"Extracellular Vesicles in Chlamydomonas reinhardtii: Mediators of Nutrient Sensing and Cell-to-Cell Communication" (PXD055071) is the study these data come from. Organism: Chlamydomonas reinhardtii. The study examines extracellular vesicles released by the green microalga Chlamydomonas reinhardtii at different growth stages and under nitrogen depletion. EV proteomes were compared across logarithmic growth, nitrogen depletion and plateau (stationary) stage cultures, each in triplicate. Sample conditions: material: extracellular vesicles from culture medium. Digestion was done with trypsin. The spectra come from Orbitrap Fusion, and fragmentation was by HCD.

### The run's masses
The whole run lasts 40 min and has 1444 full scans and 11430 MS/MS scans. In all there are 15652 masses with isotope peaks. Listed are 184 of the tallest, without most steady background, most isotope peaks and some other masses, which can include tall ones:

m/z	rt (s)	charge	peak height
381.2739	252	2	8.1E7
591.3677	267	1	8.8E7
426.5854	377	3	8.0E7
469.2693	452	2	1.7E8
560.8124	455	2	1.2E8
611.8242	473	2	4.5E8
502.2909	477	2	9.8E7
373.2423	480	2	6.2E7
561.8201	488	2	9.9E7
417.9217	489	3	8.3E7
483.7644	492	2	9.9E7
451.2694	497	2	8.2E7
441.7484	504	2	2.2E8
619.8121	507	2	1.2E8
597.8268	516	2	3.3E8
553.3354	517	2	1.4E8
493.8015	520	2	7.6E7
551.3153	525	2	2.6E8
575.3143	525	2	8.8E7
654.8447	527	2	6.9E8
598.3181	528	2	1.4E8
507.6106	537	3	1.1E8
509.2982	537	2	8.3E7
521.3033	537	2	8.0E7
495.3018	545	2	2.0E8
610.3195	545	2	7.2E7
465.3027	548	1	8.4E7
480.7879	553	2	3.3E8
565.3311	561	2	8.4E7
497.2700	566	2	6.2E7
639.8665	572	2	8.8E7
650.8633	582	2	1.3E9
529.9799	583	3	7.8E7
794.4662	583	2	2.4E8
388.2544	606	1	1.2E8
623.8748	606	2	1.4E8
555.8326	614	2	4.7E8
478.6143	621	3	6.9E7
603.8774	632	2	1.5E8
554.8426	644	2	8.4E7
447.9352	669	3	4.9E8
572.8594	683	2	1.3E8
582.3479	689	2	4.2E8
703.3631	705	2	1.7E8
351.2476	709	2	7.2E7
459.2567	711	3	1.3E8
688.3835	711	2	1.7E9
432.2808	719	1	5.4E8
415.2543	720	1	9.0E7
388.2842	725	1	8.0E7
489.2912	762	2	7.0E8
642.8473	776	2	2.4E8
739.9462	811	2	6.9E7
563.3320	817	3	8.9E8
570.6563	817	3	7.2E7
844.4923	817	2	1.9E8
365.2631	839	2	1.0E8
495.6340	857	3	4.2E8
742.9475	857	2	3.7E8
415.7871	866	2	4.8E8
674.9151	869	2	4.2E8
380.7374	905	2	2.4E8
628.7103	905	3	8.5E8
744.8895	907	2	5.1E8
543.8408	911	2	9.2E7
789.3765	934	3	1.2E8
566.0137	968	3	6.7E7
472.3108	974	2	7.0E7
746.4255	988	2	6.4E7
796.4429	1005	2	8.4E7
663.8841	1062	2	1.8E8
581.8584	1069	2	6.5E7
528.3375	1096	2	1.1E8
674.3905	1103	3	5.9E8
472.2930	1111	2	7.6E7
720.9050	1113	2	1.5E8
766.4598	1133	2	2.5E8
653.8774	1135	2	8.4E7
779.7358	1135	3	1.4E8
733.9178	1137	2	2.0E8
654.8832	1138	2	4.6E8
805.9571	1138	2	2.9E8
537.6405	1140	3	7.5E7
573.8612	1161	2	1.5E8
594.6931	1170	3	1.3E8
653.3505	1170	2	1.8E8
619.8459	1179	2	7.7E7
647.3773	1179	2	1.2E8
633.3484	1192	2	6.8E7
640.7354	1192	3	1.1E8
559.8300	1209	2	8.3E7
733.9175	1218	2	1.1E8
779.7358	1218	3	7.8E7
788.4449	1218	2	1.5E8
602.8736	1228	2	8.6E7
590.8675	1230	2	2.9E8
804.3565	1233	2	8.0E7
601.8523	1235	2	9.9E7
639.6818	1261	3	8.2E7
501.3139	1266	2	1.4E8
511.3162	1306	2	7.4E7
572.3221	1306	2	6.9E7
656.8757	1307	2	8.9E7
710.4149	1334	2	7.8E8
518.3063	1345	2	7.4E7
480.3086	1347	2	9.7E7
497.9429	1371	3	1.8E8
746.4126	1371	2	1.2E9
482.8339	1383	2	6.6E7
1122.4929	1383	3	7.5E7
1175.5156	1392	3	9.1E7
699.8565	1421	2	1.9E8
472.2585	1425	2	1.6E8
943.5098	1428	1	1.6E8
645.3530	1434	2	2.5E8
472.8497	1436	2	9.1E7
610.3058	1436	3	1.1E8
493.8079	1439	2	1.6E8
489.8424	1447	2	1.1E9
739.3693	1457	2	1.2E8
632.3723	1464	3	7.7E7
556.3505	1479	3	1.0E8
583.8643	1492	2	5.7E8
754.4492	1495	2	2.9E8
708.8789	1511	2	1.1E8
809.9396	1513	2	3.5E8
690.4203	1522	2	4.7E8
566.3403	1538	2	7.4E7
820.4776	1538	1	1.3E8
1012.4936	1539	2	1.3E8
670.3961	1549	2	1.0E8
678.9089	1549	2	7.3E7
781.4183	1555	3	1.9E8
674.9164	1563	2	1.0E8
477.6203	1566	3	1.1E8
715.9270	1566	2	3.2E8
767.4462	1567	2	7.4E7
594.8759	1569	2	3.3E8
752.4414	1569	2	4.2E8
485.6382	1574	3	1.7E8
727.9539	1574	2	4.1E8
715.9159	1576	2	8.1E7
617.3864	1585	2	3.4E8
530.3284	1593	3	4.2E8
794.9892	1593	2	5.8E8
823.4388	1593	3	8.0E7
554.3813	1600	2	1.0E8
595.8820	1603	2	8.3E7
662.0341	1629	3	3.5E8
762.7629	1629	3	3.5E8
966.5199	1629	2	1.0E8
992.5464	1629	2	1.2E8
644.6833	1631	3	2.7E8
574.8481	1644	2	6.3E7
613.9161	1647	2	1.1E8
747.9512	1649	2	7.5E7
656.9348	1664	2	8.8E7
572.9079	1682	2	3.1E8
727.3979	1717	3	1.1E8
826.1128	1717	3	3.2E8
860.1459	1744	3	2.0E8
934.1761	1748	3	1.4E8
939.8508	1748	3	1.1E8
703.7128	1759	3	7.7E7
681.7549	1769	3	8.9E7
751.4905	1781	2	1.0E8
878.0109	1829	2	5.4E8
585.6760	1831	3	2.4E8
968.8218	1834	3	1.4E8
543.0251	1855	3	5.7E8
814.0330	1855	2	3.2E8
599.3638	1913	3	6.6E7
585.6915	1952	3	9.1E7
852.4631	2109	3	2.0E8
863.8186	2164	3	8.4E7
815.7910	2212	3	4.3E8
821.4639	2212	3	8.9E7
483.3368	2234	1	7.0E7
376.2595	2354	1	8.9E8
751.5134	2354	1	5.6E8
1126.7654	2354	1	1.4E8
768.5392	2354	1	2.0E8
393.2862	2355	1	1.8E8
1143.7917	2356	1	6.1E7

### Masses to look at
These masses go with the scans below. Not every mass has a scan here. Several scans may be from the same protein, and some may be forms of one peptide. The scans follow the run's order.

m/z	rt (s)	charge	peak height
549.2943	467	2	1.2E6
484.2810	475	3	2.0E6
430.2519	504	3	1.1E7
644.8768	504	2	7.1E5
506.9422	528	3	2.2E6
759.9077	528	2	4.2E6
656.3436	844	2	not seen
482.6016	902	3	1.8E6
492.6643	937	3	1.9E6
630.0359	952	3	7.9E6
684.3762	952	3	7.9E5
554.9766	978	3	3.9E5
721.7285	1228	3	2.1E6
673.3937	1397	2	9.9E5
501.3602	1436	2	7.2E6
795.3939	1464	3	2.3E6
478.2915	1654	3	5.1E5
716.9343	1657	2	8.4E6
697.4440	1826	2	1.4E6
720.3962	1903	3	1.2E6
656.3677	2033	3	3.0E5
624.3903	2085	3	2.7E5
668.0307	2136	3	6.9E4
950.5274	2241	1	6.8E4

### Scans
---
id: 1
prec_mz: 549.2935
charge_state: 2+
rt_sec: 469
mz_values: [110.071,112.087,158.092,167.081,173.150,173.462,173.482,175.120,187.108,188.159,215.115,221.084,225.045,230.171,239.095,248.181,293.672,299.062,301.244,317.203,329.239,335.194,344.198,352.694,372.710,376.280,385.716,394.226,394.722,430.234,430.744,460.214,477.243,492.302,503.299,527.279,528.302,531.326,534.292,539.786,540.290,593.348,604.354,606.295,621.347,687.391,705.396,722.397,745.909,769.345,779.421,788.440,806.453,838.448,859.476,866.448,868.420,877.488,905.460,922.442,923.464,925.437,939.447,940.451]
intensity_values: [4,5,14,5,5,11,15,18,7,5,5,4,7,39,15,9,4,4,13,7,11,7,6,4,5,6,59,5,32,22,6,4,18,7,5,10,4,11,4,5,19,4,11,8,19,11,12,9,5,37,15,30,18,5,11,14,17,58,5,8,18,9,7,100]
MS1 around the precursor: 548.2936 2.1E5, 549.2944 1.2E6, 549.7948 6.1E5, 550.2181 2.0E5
ID: (+229.16)-VYETGSGR
Confidence in the match: fairly high, 95%
Not ruled out: none found
From: Small-subunit processome Utp12 domain-containing protein (CHLRE_12g538500v5, A0A2K3D5C1)
Peak annotations: 230.171 (whole tag); 769.345 (y7); 540.290 (prec-H2O²⁺); 621.347 (b3); 477.243 (y5); 923.464 (b7); 175.120 (y1); 779.421 (b5); 866.448 (b6); 158.092 (y1-NH3); 301.244 (a1); 329.239 (b1); 722.397 (b4); 606.295 (y6); 492.302 (b2); 215.115 (y2-NH3); 112.087 (R-NH3 immonium); 905.460 (b7-H2O); 838.448 (a6); 593.348 (a3); 460.214 (y5-NH3)

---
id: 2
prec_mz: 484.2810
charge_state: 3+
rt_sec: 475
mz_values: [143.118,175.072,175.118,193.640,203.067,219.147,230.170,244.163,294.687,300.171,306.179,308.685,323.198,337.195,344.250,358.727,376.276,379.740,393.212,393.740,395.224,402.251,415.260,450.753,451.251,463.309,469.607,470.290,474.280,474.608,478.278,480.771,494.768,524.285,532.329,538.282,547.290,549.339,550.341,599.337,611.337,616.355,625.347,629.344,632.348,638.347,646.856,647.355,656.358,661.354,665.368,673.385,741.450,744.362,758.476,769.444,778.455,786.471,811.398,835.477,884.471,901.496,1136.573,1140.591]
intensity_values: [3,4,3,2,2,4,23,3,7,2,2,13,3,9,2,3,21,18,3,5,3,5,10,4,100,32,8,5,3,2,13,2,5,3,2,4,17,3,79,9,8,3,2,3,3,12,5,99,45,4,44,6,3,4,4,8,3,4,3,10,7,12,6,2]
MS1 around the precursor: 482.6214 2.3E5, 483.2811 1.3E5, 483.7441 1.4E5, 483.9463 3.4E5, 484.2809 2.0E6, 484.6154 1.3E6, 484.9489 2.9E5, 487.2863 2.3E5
ID: (+229.16)-RTEGIDSSK(+229.16)
Confidence in the match: high, 99%
Not ruled out: none found
From: DNA-directed RNA polymerase subunit beta'' (rpoC2, Q7PCJ6)
Peak annotations: 451.251 (b6²⁺); 647.355 (y4-H2O); 550.341 (y3); 656.358 (b4-NH3); 665.368 (y4); 463.309 (y2); 230.170 (whole tag); 376.276 (y1); 308.685 (b3²⁺); 478.278 (prec-H2O³⁺); 901.496 (b6); 835.477 (y6); 599.337 (b3-NH3); 337.195 (b4²⁺); 769.444 (b5-NH3); 884.471 (b6-NH3); 673.385 (b4); 470.290 (b2-NH3); 494.768 (b7²⁺); 393.740 (b5²⁺); 758.476 (a5); 175.072 (int. SS); 786.471 (b5); 538.282 (b8²⁺); 778.455 (y5); 244.163 (b2²⁺); 524.285 (y8-H2O²⁺); 532.329 (y3-H2O); 203.067 (int. DS); 193.640 (b1²⁺); 300.171 (b3-NH3²⁺)

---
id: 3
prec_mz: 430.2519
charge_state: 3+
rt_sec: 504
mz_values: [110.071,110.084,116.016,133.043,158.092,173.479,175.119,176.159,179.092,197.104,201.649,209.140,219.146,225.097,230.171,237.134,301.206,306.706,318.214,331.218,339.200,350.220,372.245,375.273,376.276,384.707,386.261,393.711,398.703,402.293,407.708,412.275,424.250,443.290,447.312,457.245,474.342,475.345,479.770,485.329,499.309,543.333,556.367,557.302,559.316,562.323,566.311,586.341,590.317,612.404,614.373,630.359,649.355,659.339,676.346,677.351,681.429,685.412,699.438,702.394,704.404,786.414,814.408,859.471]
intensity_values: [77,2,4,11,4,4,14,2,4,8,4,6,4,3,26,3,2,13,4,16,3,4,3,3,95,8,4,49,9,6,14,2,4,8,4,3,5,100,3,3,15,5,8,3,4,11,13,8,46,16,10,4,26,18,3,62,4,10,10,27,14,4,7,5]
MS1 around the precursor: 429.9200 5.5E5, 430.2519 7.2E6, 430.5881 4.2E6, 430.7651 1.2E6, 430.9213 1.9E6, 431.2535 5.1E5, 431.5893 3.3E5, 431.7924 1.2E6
ID: (+229.16)-TVC(+57.02)SHVK(+229.16)
Confidence in the match: high, 99%
Not ruled out: none found
From: Large ribosomal subunit protein uL6 alpha-beta domain-containing protein (CHLRE_12g494050v5, A8JDP4)
Peak annotations: 475.345 (y2); 376.276 (y1); 110.071 (H immonium); 677.351 (b4); 590.317 (b3); 230.171 (whole tag); 649.355 (a4); 659.339 (b4-H2O); 331.218 (b1); 612.404 (y3); 407.708 (b5²⁺); 306.706 (y3²⁺); 562.323 (a3); 133.043 (C(cam) immonium); 699.438 (y4); 398.703 (b5-H2O²⁺); 197.104 (int. SH-CO); 814.408 (b5); 209.140 (int. HV-CO); 402.293 (a2); 859.471 (y5); 424.250 (prec-H2O³⁺); 350.220 (y4²⁺); 786.414 (a5); 681.429 (y4-H2O); 225.097 (int. SH); 457.245 (b6²⁺); 479.770 (y6²⁺); 237.134 (int. HV); 412.275 (b2-H2O)

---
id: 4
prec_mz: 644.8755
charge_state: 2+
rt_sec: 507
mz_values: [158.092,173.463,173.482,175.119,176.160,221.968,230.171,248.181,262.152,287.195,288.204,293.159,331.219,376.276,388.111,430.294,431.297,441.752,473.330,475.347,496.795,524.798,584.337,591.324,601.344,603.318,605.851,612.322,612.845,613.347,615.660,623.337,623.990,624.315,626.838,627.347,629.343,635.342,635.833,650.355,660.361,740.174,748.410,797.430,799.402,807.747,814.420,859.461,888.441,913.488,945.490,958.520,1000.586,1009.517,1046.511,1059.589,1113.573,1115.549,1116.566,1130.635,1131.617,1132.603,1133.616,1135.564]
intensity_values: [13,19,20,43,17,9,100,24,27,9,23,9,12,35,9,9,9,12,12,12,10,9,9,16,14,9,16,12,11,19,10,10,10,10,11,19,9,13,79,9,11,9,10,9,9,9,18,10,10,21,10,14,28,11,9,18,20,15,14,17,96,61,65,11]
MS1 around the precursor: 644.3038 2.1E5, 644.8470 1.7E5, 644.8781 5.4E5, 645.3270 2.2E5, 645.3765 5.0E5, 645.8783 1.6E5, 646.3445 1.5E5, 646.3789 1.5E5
Same neutral mass as scan 3, in a different charge state and at about the same time. Shared peaks include scan 3's b1, b5, y1, y2 and y5.
ID: (+229.16)-TVC(+57.02)SHVK(+229.16)
Confidence in the match: fairly high, 90%
Not ruled out: none found
From: Large ribosomal subunit protein uL6 alpha-beta domain-containing protein (CHLRE_12g494050v5, A8JDP4)
Peak annotations: 230.171 (whole tag); 376.276 (y1); 913.488 (b6); 814.420 (b5); 958.520 (y6); 475.347 (y2); 331.219 (b1); 859.461 (y5); 430.294 (b2)

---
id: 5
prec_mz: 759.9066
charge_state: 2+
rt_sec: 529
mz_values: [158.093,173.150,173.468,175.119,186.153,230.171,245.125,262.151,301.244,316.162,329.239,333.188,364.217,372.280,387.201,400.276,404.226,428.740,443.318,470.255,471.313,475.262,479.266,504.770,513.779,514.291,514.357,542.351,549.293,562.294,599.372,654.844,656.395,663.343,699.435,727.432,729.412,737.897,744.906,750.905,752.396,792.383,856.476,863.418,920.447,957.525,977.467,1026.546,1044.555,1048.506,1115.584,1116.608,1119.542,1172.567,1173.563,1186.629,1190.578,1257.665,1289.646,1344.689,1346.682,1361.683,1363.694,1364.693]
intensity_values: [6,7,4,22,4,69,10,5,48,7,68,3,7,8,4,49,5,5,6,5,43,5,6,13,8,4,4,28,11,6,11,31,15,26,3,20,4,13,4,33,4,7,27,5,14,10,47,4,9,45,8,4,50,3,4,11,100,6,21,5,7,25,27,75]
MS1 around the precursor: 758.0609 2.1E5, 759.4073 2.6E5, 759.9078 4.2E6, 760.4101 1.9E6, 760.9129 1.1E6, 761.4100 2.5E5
ID: (+229.16)-VAAAGGAETSAAASR
Confidence in the match: high, 99%
Not ruled out: none found
From: Pherophorin domain-containing protein (CHLRE_09g389050v5, A0A2K3DDN3)
Peak annotations: 1190.578 (y14); 230.171 (whole tag); 329.239 (b1); 1119.542 (y13); 400.276 (b2); 301.244 (a1); 977.467 (y11); 1048.506 (y12); 471.313 (b3); 750.905 (prec-H2O²⁺); 542.351 (b4); 856.476 (b8); 663.343 (y7); 175.119 (y1); 727.432 (b7); 656.395 (b6); 920.447 (y10); 599.372 (b5); 1186.629 (b12); 957.525 (b9); 245.125 (y2-NH3); 1044.555 (b10); 1115.584 (b11); 372.280 (a2); 316.162 (y3-NH3); 792.383 (y8); 443.318 (a3); 1257.665 (b13); 562.294 (y6); 158.093 (y1-NH3); 1344.689 (b14); 863.418 (y9); 262.151 (y2); 404.226 (y4); 475.262 (y5); 1026.546 (b10-H2O); 1173.563 (y14-H2O M+1); 514.357 (a4); 387.201 (y4-NH3); 699.435 (a7); 1172.567 (y14-H2O); 333.188 (y3)

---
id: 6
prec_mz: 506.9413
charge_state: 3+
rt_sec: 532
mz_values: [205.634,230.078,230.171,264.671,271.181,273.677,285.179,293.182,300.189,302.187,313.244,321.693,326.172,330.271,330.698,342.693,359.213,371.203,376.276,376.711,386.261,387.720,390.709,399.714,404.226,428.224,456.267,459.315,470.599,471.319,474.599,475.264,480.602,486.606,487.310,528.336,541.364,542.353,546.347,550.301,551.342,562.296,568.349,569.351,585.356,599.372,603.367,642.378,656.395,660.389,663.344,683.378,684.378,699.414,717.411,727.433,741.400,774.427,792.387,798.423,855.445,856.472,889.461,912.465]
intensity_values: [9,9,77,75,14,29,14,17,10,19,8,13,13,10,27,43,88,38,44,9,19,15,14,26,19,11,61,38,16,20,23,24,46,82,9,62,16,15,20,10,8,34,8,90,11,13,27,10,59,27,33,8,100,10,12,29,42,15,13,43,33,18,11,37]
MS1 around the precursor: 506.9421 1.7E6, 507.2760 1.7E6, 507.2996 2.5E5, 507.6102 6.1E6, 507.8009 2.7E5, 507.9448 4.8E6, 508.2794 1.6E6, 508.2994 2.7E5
The same neutral mass as scan 5, in a different charge state and at about the same time. Recurring here: that scan's b6, b7, b8, y4, y5, y6, y7 and y8.
ID: (+229.16)-VAAAGGAETSAAASR
Confidence in the match: high, 99%
Not ruled out: none found
From: Pherophorin domain-containing protein (CHLRE_09g389050v5, A0A2K3DDN3)
Peak annotations: 230.171 (whole tag); 656.395 (b6); 562.296 (y6); 663.344 (y7); 727.433 (b7); 475.264 (y5); 471.319 (b3); 404.226 (y4); 856.472 (b8); 542.353 (b4); 599.372 (b5); 792.387 (y8)

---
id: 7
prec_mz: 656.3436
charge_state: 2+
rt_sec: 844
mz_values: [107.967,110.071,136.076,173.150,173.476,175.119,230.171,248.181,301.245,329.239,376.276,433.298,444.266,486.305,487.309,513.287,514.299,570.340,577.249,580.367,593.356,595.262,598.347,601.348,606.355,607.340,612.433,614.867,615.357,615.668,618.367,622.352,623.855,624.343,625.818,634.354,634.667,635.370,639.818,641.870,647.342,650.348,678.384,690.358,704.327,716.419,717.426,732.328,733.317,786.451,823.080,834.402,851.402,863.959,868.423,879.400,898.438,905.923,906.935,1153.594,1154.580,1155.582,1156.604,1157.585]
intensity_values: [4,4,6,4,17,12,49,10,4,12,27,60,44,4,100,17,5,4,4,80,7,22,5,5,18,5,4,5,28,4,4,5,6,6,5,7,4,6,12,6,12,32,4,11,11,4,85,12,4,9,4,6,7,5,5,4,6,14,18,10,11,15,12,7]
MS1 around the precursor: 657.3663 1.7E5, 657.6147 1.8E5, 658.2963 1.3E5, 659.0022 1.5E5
ID: (+229.16)-VDC(+47.98)HFGK(+229.16)
Confidence in the match: fairly high, 90%
Not ruled out: none found
From: Large ribosomal subunit protein uL6 alpha-beta domain-containing protein (CHLRE_12g494050v5, A8JDP4)
Peak annotations: 717.426 (y4); 580.367 (y3); 433.298 (y2); 230.171 (whole tag); 444.266 (b2); 376.276 (y1); 595.262 (b3); 329.239 (b1); 647.342 (prec-H2O²⁺); 851.402 (y5-NH3); 868.423 (y5); 301.245 (a1); 577.249 (b3-H2O); 110.071 (H immonium)

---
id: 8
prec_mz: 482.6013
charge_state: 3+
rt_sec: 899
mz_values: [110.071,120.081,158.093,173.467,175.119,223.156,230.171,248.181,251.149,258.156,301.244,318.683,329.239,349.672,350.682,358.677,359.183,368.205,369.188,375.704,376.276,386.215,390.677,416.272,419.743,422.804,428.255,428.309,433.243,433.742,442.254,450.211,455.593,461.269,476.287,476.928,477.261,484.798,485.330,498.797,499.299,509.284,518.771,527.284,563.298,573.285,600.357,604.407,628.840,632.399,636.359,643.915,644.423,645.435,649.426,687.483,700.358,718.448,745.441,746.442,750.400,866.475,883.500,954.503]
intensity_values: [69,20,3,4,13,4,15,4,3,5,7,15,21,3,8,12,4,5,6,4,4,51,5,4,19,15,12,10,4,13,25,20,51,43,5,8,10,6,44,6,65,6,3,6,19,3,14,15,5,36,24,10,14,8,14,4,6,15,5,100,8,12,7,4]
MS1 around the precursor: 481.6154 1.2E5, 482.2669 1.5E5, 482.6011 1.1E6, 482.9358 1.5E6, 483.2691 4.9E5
ID: (+229.16)-VVGFNHIQM(+15.99)R
Confidence in the match: high, 99%
Not ruled out: none found
From: Elongation factor Tu, chloroplastic (tufA, P17746)
Peak annotations: 746.442 (b5); 110.071 (H immonium); 499.299 (y4-CH4SO); 386.215 (y3-CH4SO); 485.330 (b3); 461.269 (prec-CH4SO³⁺); 632.399 (b4); 442.254 (b6²⁺); 636.359 (y5-CH4SO); 329.239 (b1); 120.081 (F immonium); 450.211 (y3); 563.298 (y4); 318.683 (y5-CH4SO²⁺); 604.407 (a4); 230.171 (whole tag); 718.448 (a5); 433.742 (b6-NH3²⁺); 175.119 (y1); 866.475 (b6-NH3); 428.309 (b2); 477.261 (prec-NH3³⁺ M+1); 476.928 (prec-NH3³⁺); 350.682 (y5²⁺); 750.400 (y6-CH4SO); 301.244 (a1); 883.500 (b6); 498.797 (b7²⁺); 700.358 (y5); 258.156 (y2-CH4SO); 223.156 (int. HI-CO); 158.093 (y1-NH3); 251.149 (int. HI)

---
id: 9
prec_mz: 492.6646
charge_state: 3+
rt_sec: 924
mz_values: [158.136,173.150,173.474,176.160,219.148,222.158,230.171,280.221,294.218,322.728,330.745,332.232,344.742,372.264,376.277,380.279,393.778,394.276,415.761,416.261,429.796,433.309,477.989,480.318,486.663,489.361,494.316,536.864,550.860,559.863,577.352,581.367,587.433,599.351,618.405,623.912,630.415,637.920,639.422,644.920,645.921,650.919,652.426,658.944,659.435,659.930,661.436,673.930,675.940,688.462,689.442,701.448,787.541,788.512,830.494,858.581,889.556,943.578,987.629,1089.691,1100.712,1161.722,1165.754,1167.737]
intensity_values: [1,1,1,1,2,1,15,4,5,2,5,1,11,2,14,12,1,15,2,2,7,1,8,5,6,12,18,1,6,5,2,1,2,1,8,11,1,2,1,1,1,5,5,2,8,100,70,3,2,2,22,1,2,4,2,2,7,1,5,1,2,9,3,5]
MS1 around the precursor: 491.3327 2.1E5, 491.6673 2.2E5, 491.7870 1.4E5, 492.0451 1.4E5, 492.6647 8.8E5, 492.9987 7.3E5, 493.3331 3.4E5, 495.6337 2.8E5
ID: (+229.16)-K(+229.16)TVAEIK(+229.16)
Confidence in the match: high, 99%
Not ruled out: none found
From: Subunit of the ESCRT-III complex (CHLRE_04g213450v5, A0A2K3DTX2)
Peak annotations: 689.442 (y4); 494.316 (b5²⁺); 394.276 (b3²⁺); 230.171 (whole tag); 376.277 (y1); 489.361 (y2); 344.742 (b2²⁺); 618.405 (y3); 889.556 (y6); 429.796 (b4²⁺); 550.860 (b6²⁺); 486.663 (prec-H2O³⁺); 294.218 (b1²⁺); 987.629 (b5); 788.512 (y5); 1100.712 (b6); 587.433 (b1); 787.541 (b3); 858.581 (b4)

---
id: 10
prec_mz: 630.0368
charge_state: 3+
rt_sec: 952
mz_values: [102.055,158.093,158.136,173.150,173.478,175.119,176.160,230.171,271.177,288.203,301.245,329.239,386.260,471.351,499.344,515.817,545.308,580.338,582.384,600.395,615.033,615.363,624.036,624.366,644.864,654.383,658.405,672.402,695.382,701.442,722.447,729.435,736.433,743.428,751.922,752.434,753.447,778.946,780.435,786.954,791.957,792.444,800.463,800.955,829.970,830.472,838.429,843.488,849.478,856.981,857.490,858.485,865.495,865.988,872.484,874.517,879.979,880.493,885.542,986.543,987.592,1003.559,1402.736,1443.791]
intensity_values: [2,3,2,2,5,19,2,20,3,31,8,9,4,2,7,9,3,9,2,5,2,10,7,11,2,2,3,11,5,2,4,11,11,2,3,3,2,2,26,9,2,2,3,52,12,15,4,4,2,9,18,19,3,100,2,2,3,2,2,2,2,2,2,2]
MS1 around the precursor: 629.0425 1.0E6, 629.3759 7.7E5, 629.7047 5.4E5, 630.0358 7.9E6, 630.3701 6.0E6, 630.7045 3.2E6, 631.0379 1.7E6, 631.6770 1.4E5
ID: (+229.16)-VGLTEEQK(+229.16)QEIR
Confidence in the match: high, 99%
Not ruled out: none found
From: Caltractin (P05434)
Peak annotations: 800.955 (b10²⁺); 288.203 (y2); 780.435 (y11²⁺); 230.171 (whole tag); 858.485 (b6); 175.119 (y1); 857.490 (b11²⁺); 729.435 (b5); 624.366 (prec-NH3³⁺); 736.433 (b9²⁺); 672.402 (b8²⁺); 615.363 (int. EQK(+229.16)); 329.239 (b1); 515.817 (y6²⁺); 580.338 (y7²⁺); 301.245 (a1); 624.036 (prec-H2O³⁺); 499.344 (b3); 600.395 (b4); 695.382 (y9²⁺); 386.260 (b2); 271.177 (y2-NH3); 545.308 (y4); 751.922 (y10²⁺); 158.093 (y1-NH3); 743.428 (int. EQK(+229.16)Q); 102.055 (E immonium); 582.384 (b4-H2O); 986.543 (b7); 885.542 (y5-NH3); 644.864 (y8²⁺); 471.351 (a3); 701.442 (a5); 792.444 (b10-NH3²⁺); 791.957 (b10-H2O²⁺)

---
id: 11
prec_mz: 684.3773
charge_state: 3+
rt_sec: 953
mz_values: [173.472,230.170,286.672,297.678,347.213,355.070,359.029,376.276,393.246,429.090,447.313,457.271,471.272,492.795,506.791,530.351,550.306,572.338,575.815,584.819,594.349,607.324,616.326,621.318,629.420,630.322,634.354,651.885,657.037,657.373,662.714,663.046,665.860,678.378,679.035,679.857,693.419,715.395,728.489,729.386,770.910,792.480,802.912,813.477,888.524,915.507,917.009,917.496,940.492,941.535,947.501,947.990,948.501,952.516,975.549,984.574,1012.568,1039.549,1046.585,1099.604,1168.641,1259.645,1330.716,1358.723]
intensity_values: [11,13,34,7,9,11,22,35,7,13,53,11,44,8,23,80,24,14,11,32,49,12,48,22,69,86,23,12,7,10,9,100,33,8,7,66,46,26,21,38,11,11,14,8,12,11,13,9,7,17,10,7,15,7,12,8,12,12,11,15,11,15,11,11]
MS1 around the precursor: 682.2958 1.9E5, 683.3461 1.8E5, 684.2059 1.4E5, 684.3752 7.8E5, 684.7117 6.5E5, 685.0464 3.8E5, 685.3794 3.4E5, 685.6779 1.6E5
ID: (+229.16)-RADQLQASC(+57.02)VVM(+15.99)AK(+229.16)
Confidence in the match: high, 99%
Not ruled out: none found
From: UspA domain-containing protein (CHLRE_12g542350v5, A8IXZ2)
Peak annotations: 663.046 (prec-CH4SO³⁺); 630.322 (b9²⁺); 530.351 (y3-CH4SO); 629.420 (y4-CH4SO); 679.857 (b10²⁺); 447.313 (y2); 594.349 (y3); 693.419 (y4); 471.272 (b6²⁺); 729.386 (b11²⁺); 376.276 (y1); 286.672 (b3²⁺); 550.306 (b8²⁺); 506.791 (b7²⁺); 621.318 (b9-H2O²⁺); 728.489 (y5-CH4SO); 941.535 (b6); 1099.604 (b8); 1259.645 (b9); 572.338 (b3); 802.912 (b12²⁺); 230.170 (whole tag); 975.549 (y7-CH4SO); 1039.549 (y7); 1012.568 (b7); 1046.585 (y8-CH4SO); 792.480 (y5); 347.213 (y4²⁺); 984.574 (a7); 813.477 (b5); 678.378 (prec-H2O³⁺); 952.516 (y6); 297.678 (y3²⁺)

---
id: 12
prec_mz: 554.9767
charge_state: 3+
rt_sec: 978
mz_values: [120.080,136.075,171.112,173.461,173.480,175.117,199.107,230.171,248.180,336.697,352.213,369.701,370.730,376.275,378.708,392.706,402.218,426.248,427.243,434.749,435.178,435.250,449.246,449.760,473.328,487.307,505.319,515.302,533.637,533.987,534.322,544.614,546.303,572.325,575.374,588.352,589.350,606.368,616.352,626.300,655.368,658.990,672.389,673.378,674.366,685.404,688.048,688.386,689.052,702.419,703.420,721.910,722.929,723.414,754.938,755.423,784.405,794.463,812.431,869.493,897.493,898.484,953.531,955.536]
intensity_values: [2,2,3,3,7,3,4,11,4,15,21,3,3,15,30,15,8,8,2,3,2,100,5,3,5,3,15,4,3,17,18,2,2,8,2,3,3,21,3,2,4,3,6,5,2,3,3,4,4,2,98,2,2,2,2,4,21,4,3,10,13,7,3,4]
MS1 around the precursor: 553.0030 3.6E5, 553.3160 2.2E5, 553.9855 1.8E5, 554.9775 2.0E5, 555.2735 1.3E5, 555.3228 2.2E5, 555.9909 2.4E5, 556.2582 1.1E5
ID: none found

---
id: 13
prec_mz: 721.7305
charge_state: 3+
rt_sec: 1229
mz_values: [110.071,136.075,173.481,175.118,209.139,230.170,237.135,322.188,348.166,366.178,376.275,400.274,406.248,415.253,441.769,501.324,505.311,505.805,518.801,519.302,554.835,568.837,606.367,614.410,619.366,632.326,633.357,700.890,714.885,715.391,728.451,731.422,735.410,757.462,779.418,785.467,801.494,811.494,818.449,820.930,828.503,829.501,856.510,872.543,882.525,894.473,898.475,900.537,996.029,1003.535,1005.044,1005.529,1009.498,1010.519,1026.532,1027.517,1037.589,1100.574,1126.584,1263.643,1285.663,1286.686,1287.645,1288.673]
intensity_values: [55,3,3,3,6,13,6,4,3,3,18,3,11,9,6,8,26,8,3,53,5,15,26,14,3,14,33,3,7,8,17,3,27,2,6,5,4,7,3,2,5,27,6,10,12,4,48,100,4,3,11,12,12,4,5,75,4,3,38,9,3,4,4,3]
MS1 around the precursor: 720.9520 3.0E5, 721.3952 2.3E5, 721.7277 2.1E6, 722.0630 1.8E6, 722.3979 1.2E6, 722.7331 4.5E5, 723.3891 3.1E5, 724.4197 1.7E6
ID: (+229.16)-GITINTAHVEYETEK(+229.16)
Confidence in the match: high, 99%
Not ruled out: none found
From: Elongation factor Tu, chloroplastic (tufA, P17746)
Peak annotations: 900.537 (b7); 1027.517 (y6); 110.071 (H immonium); 519.302 (b8²⁺); 898.475 (y5); 1126.584 (y7); 633.357 (b10²⁺); 735.410 (y4); 829.501 (b6); 606.367 (y3); 376.275 (y1); 728.451 (b5); 568.837 (b9²⁺); 632.326 (y8²⁺); 614.410 (b4); 230.170 (whole tag); 1009.498 (y6-H2O); 882.525 (b7-H2O); 872.543 (a7); 1263.643 (y8); 715.391 (b11²⁺ M+1); 501.324 (b3); 811.494 (b6-H2O); 714.885 (b11²⁺); 209.139 (int. HV-CO); 779.418 (b12²⁺); 237.135 (int. HV); 1037.589 (b8); 400.274 (b2); 136.075 (Y immonium); 348.166 (int. HVE-H2O); 366.178 (int. HVE); 820.930 (b13-H2O²⁺)

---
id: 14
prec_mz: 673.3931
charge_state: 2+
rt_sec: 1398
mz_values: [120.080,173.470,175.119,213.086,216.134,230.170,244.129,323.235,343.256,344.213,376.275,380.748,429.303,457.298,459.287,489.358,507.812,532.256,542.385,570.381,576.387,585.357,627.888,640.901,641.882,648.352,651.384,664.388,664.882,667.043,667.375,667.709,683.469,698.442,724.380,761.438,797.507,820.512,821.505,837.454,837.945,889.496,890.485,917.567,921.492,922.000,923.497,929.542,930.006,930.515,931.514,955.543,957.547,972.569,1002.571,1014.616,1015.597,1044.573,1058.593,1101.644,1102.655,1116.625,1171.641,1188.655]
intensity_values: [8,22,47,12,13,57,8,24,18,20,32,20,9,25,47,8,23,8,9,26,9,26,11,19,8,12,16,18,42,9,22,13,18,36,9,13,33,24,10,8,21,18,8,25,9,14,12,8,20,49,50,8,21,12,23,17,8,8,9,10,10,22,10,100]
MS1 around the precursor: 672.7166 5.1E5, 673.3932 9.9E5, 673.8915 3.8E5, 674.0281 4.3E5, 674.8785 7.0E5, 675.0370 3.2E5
ID: (+229.16)-NLQIVC(+57.02)TLR
Confidence in the match: high, 99%
Not ruled out: none found
From: DNA-directed RNA polymerase subunit beta'' (rpoC2, Q7PCJ6)
Peak annotations: 230.170 (whole tag); 175.119 (y1); 664.882 (prec-NH3²⁺); 698.442 (b4); 797.507 (b5); 585.357 (b3); 457.298 (b2); 1002.571 (y8); 957.547 (b6); 344.213 (b1); 889.496 (y7); 664.388 (prec-H2O²⁺); 761.438 (y6); 648.352 (y5); 1058.593 (b7); 429.303 (a2); 929.542 (a6); 532.256 (y4-NH3)

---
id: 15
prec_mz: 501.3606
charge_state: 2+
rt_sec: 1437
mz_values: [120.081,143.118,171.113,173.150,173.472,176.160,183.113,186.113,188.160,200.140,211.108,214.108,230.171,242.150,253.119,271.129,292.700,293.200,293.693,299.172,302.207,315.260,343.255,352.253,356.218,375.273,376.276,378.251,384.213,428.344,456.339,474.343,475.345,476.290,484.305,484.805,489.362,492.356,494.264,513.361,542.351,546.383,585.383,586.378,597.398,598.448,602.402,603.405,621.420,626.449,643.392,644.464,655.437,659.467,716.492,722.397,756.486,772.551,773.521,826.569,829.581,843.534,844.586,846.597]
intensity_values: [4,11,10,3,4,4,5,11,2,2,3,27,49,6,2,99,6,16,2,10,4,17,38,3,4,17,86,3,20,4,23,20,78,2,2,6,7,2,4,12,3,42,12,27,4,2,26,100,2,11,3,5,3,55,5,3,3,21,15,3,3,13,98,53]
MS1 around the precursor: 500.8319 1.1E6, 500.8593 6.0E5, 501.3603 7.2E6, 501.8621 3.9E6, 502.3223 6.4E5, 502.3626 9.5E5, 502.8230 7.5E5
ID: no reliable match

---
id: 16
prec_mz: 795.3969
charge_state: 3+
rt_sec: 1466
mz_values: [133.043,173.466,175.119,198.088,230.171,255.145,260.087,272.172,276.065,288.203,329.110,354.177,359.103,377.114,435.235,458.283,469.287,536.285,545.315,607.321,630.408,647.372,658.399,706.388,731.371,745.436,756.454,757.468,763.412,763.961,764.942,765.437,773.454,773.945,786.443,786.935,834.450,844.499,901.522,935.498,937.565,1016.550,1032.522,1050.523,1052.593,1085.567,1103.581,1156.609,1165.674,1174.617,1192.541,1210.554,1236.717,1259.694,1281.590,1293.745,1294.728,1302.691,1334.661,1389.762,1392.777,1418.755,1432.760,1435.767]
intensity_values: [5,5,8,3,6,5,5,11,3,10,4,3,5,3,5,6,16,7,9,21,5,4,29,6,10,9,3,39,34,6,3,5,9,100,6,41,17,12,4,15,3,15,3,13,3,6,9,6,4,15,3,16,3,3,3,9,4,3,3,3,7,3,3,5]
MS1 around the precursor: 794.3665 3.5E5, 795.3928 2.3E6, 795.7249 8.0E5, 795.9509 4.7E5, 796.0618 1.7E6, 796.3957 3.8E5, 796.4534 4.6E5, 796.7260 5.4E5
ID: (+229.16)-LDSIVSGDSAC(+57.02)DTAGVATYPR
Confidence in the match: fairly high, 90%
Not ruled out: none found
From: Pherophorin domain-containing protein (CHLRE_09g389050v5, A0A2K3DDN3)
Peak annotations: 757.468 (b5); 763.412 (y7); 658.399 (b4); 607.321 (y5); 834.450 (y8); 1210.554 (y11); 1016.550 (b8); 1174.617 (b10); 935.498 (y9); 1050.523 (y10); 844.499 (b6); 272.172 (y2); 1103.581 (b9); 545.315 (b3); 175.119 (y1); 536.285 (y4); 230.171 (whole tag); 706.388 (y6); 458.283 (b2); 1085.567 (b9-H2O); 1156.609 (b10-H2O); 435.235 (y3); 255.145 (y2-NH3); 630.408 (a4); 133.043 (C(cam) immonium); 359.103 (int. C(+57.02)DT-H2O); 260.087 (int. SGD); 901.522 (b7); 1281.590 (y12); 1334.661 (b11); 276.065 (int. C(+57.02)D); 1192.541 (y11-H2O); 1032.522 (y10-H2O); 377.114 (int. C(+57.02)DT)

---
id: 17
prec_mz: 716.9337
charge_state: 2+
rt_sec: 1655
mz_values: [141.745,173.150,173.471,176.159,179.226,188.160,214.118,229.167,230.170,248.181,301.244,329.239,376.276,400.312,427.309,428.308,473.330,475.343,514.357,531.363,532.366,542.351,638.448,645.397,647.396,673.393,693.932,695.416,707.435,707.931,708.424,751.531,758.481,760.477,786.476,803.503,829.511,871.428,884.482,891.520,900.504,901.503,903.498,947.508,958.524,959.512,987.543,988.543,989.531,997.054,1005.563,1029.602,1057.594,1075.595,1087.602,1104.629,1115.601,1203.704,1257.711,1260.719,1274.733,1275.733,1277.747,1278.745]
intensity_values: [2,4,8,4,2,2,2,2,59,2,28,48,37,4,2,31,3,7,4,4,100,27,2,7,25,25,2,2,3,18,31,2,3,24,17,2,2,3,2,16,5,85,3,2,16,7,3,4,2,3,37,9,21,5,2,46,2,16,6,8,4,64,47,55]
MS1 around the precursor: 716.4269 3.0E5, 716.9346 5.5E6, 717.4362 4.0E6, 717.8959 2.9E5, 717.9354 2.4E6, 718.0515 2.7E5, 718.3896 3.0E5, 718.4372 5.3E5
ID: (+229.16)-VVNMLDGVK(+229.16)
Confidence in the match: high, 99%
Not ruled out: none found
From: Large ribosomal subunit protein uL6 alpha-beta domain-containing protein (CHLRE_12g494050v5, A8JDP4)
Peak annotations: 532.366 (y3); 901.503 (b6); 230.170 (whole tag); 329.239 (b1); 1104.629 (y8); 376.276 (y1); 1005.563 (y7); 428.308 (b2); 708.424 (prec-NH3²⁺); 301.244 (a1); 542.351 (b3); 673.393 (b4); 647.396 (y4); 760.477 (y5); 1057.594 (b8); 707.931 (prec-H2O²⁺); 786.476 (b5); 891.520 (y6); 958.524 (b7); 1029.602 (a8); 645.397 (a4); 475.343 (y2); 400.312 (a2); 514.357 (a3); 988.543 (y7-NH3); 758.481 (a5); 987.543 (y7-H2O); 1087.602 (y8-NH3); 884.482 (b6-NH3); 214.118 (int. VN)

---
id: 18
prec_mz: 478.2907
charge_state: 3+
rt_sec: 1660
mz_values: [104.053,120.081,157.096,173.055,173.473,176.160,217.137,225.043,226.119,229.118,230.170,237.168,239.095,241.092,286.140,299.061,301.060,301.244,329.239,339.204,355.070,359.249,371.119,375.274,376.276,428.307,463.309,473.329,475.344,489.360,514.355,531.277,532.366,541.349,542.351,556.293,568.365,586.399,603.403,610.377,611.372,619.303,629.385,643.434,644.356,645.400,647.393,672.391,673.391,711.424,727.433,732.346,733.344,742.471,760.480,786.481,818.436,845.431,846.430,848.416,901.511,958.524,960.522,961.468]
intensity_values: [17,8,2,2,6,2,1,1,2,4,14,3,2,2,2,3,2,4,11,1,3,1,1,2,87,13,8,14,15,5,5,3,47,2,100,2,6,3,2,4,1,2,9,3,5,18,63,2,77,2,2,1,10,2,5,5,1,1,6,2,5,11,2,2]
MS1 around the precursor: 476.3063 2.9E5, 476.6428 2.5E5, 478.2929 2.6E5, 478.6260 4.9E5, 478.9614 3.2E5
Same neutral mass as scan 17, in a different charge state and at about the same time. The peaks in common include that scan's b5, b6, b7, y1, y2, y3, y4 and y5.
ID: (+229.16)-VVNMLDGVK(+229.16)
Confidence in the match: high, 99%
Not ruled out: none found
From: Large ribosomal subunit protein uL6 alpha-beta domain-containing protein (CHLRE_12g494050v5, A8JDP4)
Peak annotations: 542.351 (b3); 376.276 (y1); 673.391 (b4); 647.393 (y4); 532.366 (y3); 645.400 (a4); 104.053 (M immonium); 475.344 (y2); 230.170 (whole tag); 428.307 (b2); 329.239 (b1); 958.524 (b7); 629.385 (y4-H2O); 786.481 (b5); 760.480 (y5); 514.355 (a3); 901.511 (b6); 229.118 (int. LD); 301.244 (a1); 742.471 (y5-H2O); 157.096 (int. GV); 173.055 (int. DG); 286.140 (int. LDG); 359.249 (y1-NH3)

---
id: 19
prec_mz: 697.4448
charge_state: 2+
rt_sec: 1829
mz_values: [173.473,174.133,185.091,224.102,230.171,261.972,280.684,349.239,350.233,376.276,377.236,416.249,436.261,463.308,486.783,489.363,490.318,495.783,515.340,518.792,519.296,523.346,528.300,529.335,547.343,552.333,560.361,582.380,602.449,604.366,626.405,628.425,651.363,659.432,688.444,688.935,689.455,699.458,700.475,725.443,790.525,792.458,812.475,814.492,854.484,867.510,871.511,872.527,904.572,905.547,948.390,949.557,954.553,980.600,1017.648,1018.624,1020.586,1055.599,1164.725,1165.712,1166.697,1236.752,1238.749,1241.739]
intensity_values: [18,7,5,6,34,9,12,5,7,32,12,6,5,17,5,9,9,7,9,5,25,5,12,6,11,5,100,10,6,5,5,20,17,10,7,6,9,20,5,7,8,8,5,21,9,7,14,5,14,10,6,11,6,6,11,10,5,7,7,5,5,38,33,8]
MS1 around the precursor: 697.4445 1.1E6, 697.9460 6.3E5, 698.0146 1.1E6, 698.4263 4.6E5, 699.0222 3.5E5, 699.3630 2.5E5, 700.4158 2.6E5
ID: (+229.16)-FINTSLLK(+229.16)
Confidence in the match: high, 99%
Not ruled out: none found
From: DNA-directed RNA polymerase subunit beta'' (rpoC2, Q7PCJ6)
Peak annotations: 230.171 (whole tag); 376.276 (y1); 904.572 (y6); 377.236 (b1); 1017.648 (y7); 905.547 (b6); 1018.624 (b7); 490.318 (b2); 489.363 (y2); 792.458 (b5); 790.525 (y5); 688.444 (prec-H2O²⁺); 688.935 (prec-NH3²⁺); 602.449 (y3); 604.366 (b3); 349.239 (a1)

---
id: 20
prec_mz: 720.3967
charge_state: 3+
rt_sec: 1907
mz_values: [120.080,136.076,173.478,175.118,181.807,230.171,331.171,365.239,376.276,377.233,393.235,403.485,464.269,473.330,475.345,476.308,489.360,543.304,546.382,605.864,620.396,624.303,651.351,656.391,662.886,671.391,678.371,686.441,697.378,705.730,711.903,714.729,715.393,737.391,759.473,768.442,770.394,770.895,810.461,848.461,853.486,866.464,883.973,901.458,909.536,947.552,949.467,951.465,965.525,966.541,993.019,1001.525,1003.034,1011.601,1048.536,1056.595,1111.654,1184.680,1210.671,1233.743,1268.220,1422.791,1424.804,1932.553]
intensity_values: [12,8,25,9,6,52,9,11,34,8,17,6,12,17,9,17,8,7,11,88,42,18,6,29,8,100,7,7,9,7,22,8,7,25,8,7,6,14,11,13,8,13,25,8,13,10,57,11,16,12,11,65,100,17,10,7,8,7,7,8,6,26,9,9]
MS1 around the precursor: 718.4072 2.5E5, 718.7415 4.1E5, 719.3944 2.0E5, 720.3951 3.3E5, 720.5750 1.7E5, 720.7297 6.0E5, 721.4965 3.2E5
ID: (+229.16)-YAC(+57.02)LPDVFSTRPFK(+229.16)
Confidence in the match: high, 99%
Not ruled out: none found
From: Pherophorin domain-containing protein (CHLRE_09g389050v5, A0A2K3DDN3)
Peak annotations: 605.864 (y8²⁺); 949.467 (b6); 230.171 (whole tag); 620.396 (y3); 376.276 (y1); 1422.791 (y10); 737.391 (b4); 883.973 (y13²⁺); 711.903 (y10²⁺); 624.303 (b3); 393.235 (b1); 848.461 (y12²⁺); 120.080 (F immonium); 464.269 (b2); 365.239 (a1); 1048.536 (b7); 947.552 (y6-NH3); 759.473 (y4-NH3); 136.076 (Y immonium); 1111.654 (y7); 714.729 (prec-NH3³⁺); 768.442 (y11²⁺); 770.394 (b11²⁺)

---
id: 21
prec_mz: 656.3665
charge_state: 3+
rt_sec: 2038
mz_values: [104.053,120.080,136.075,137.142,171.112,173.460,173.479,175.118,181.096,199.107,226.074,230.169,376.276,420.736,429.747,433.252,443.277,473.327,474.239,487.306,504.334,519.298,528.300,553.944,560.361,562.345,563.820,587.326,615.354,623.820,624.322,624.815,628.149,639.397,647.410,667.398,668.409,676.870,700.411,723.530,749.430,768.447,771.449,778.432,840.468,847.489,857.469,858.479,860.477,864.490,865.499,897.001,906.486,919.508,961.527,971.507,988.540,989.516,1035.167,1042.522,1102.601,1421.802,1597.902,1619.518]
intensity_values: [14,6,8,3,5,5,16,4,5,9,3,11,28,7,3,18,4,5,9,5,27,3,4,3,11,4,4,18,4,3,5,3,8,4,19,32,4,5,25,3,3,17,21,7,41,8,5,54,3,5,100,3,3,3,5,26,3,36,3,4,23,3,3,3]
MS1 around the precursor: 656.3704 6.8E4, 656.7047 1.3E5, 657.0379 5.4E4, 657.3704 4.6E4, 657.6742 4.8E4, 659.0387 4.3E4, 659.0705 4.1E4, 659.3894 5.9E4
ID: (+229.16)-EDLLASMLPTYQK(+229.16)
Confidence in the match: fairly high, 90%
Not ruled out: none found
From: Carboxypeptidase (CHLRE_09g414800v5, A0A2K3DFV8)
Peak annotations: 865.499 (y5); 858.479 (b6); 840.468 (b6-H2O); 989.516 (b7); 667.398 (y3); 376.276 (y1); 504.334 (y2); 971.507 (b7-H2O); 700.411 (b4); 1102.601 (b8); 771.449 (b5); 587.326 (b3); 433.252 (y5²⁺); 768.447 (y4); 104.053 (M immonium); 230.169 (whole tag); 474.239 (b2); 199.107 (int. PT); 847.489 (y5-H2O); 136.075 (Y immonium); 961.527 (a7); 171.112 (int. PT-CO); 487.306 (y2-NH3); 181.096 (int. PT-H2O)

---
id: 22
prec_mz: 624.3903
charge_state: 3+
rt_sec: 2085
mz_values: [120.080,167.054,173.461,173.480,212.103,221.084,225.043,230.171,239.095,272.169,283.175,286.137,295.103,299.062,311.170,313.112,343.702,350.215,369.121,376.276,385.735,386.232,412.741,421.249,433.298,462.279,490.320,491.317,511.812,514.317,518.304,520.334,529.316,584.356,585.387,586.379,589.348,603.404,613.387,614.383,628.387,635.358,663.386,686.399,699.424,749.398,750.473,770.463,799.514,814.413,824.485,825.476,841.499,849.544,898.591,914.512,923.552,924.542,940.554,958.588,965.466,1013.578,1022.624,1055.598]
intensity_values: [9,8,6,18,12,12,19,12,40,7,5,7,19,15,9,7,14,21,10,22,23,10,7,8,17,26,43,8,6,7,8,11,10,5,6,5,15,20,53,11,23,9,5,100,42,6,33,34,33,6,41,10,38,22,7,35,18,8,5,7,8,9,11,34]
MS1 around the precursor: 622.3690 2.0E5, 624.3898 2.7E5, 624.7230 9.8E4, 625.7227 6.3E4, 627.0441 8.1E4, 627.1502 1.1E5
ID: (+229.16)-QVGVPNVVVFLNK(+229.16)
Confidence in the match: high, 99%
Not ruled out: none found
From: Elongation factor Tu, chloroplastic (tufA, P17746)
Peak annotations: 613.387 (b4); 490.320 (y2); 699.424 (y11-NH3²⁺); 824.485 (b6); 750.473 (y4); 849.544 (y5); 376.276 (y1); 603.404 (y3); 923.552 (b7); 230.171 (whole tag); 1022.624 (b8); 120.080 (F immonium); 311.170 (int. VPN); 514.317 (b3); 586.379 (y3-NH3)

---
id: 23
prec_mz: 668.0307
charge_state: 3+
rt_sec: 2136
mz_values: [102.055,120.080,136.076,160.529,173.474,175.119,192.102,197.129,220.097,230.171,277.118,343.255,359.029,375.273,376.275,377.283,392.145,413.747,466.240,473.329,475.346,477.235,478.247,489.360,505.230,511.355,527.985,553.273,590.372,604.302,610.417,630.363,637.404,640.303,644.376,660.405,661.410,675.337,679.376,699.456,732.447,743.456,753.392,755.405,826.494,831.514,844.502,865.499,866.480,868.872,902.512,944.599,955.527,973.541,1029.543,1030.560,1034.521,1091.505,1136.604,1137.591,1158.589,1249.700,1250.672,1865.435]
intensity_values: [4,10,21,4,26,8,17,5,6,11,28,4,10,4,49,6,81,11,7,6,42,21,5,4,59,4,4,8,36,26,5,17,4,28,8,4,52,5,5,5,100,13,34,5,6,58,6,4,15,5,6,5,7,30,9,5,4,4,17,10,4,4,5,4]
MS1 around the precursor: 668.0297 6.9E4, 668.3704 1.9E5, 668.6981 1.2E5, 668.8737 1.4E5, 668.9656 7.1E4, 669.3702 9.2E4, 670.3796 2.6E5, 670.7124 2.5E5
ID: (+229.16)-EGLTLTEYIISSYGAR
Confidence in the match: high, 99%
Not ruled out: none found
From: DNA-directed RNA polymerase subunit beta'' (rpoC2, Q7PCJ6)
Peak annotations: 753.392 (y7); 973.541 (b7); 640.303 (y6); 136.076 (Y immonium); 630.363 (b4); 1136.604 (b8); 866.480 (y8); 743.456 (b5); 230.171 (whole tag); 1029.543 (y9); 553.273 (y5); 175.119 (y1); 466.240 (y4); 955.527 (b7-H2O); 844.502 (b6); 826.494 (b6-H2O); 1158.589 (y10); 1249.700 (b9); 102.055 (E immonium)

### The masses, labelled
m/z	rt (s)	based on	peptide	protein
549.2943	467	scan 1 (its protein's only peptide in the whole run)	(+229.16)-VYETGSGR	Small-subunit processome Utp12 domain-containing protein (A0A2K3D5C1) (rests on one peptide)
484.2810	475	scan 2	(+229.16)-RTEGIDSSK(+229.16)	rpoC2
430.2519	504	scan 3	(+229.16)-TVC(+57.02)SHVK(+229.16)	Large ribosomal subunit protein uL6 alpha-beta domain-containing protein (A8JDP4)
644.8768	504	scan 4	(+229.16)-TVC(+57.02)SHVK(+229.16)	Large ribosomal subunit protein uL6 alpha-beta domain-containing protein (A8JDP4)
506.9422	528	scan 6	(+229.16)-VAAAGGAETSAAASR	Pherophorin domain-containing protein (A0A2K3DDN3)
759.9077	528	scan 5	(+229.16)-VAAAGGAETSAAASR	Pherophorin domain-containing protein (A0A2K3DDN3)
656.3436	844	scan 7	(+229.16)-VDC(+47.98)HFGK(+229.16)	Large ribosomal subunit protein uL6 alpha-beta domain-containing protein (A8JDP4)
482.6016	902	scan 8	(+229.16)-VVGFNHIQM(+15.99)R	tufA
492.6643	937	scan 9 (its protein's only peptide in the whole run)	(+229.16)-K(+229.16)TVAEIK(+229.16)	Subunit of the ESCRT-III complex (A0A2K3DTX2) (rests on one peptide)
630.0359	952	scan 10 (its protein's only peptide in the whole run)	(+229.16)-VGLTEEQK(+229.16)QEIR	Caltractin (P05434) (rests on one peptide)
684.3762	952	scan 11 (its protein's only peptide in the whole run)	(+229.16)-RADQLQASC(+57.02)VVM(+15.99)AK(+229.16)	UspA domain-containing protein (A8IXZ2) (rests on one peptide)
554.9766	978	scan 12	unknown	-
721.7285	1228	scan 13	(+229.16)-GITINTAHVEYETEK(+229.16)	tufA
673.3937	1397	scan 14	(+229.16)-NLQIVC(+57.02)TLR	rpoC2
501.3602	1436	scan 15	unknown	-
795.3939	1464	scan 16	(+229.16)-LDSIVSGDSAC(+57.02)DTAGVATYPR	Pherophorin domain-containing protein (A0A2K3DDN3)
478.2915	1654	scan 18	(+229.16)-VVNMLDGVK(+229.16)	Large ribosomal subunit protein uL6 alpha-beta domain-containing protein (A8JDP4)
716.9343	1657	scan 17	(+229.16)-VVNMLDGVK(+229.16)	Large ribosomal subunit protein uL6 alpha-beta domain-containing protein (A8JDP4)
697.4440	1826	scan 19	(+229.16)-FINTSLLK(+229.16)	rpoC2
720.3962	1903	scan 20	(+229.16)-YAC(+57.02)LPDVFSTRPFK(+229.16)	Pherophorin domain-containing protein (A0A2K3DDN3)
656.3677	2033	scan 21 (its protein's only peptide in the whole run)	(+229.16)-EDLLASMLPTYQK(+229.16)	Carboxypeptidase (A0A2K3DFV8) (rests on one peptide)
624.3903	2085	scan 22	(+229.16)-QVGVPNVVVFLNK(+229.16)	tufA
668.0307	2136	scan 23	(+229.16)-EGLTLTEYIISSYGAR	rpoC2
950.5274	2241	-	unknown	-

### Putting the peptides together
- Scans 2, 14, 19 and 23: 4 peptides of DNA-directed RNA polymerase subunit beta'' (rpoC2, Q7PCJ6). These scans cover residues 274-289, 1222-1230, 1789-1796 and 2924-2932 of its 3120 residues.
- Scans 3, 4, 7, 17 and 18: 3 peptides of Large ribosomal subunit protein uL6 alpha-beta domain-containing protein (CHLRE_12g494050v5, A8JDP4). These scans cover residues 58-64, 73-79 and 126-134 of its 191 residues.
- Scans 5, 6, 16 and 20: 3 peptides of Pherophorin domain-containing protein (CHLRE_09g389050v5, A0A2K3DDN3). These scans cover residues 1425-1438, 1882-1902 and 2036-2050 of its 2086 residues.
- Scans 8, 13 and 22: 3 peptides of Elongation factor Tu, chloroplastic (tufA, P17746). These scans cover residues 60-74, 125-137 and 352-361 of its 418 residues.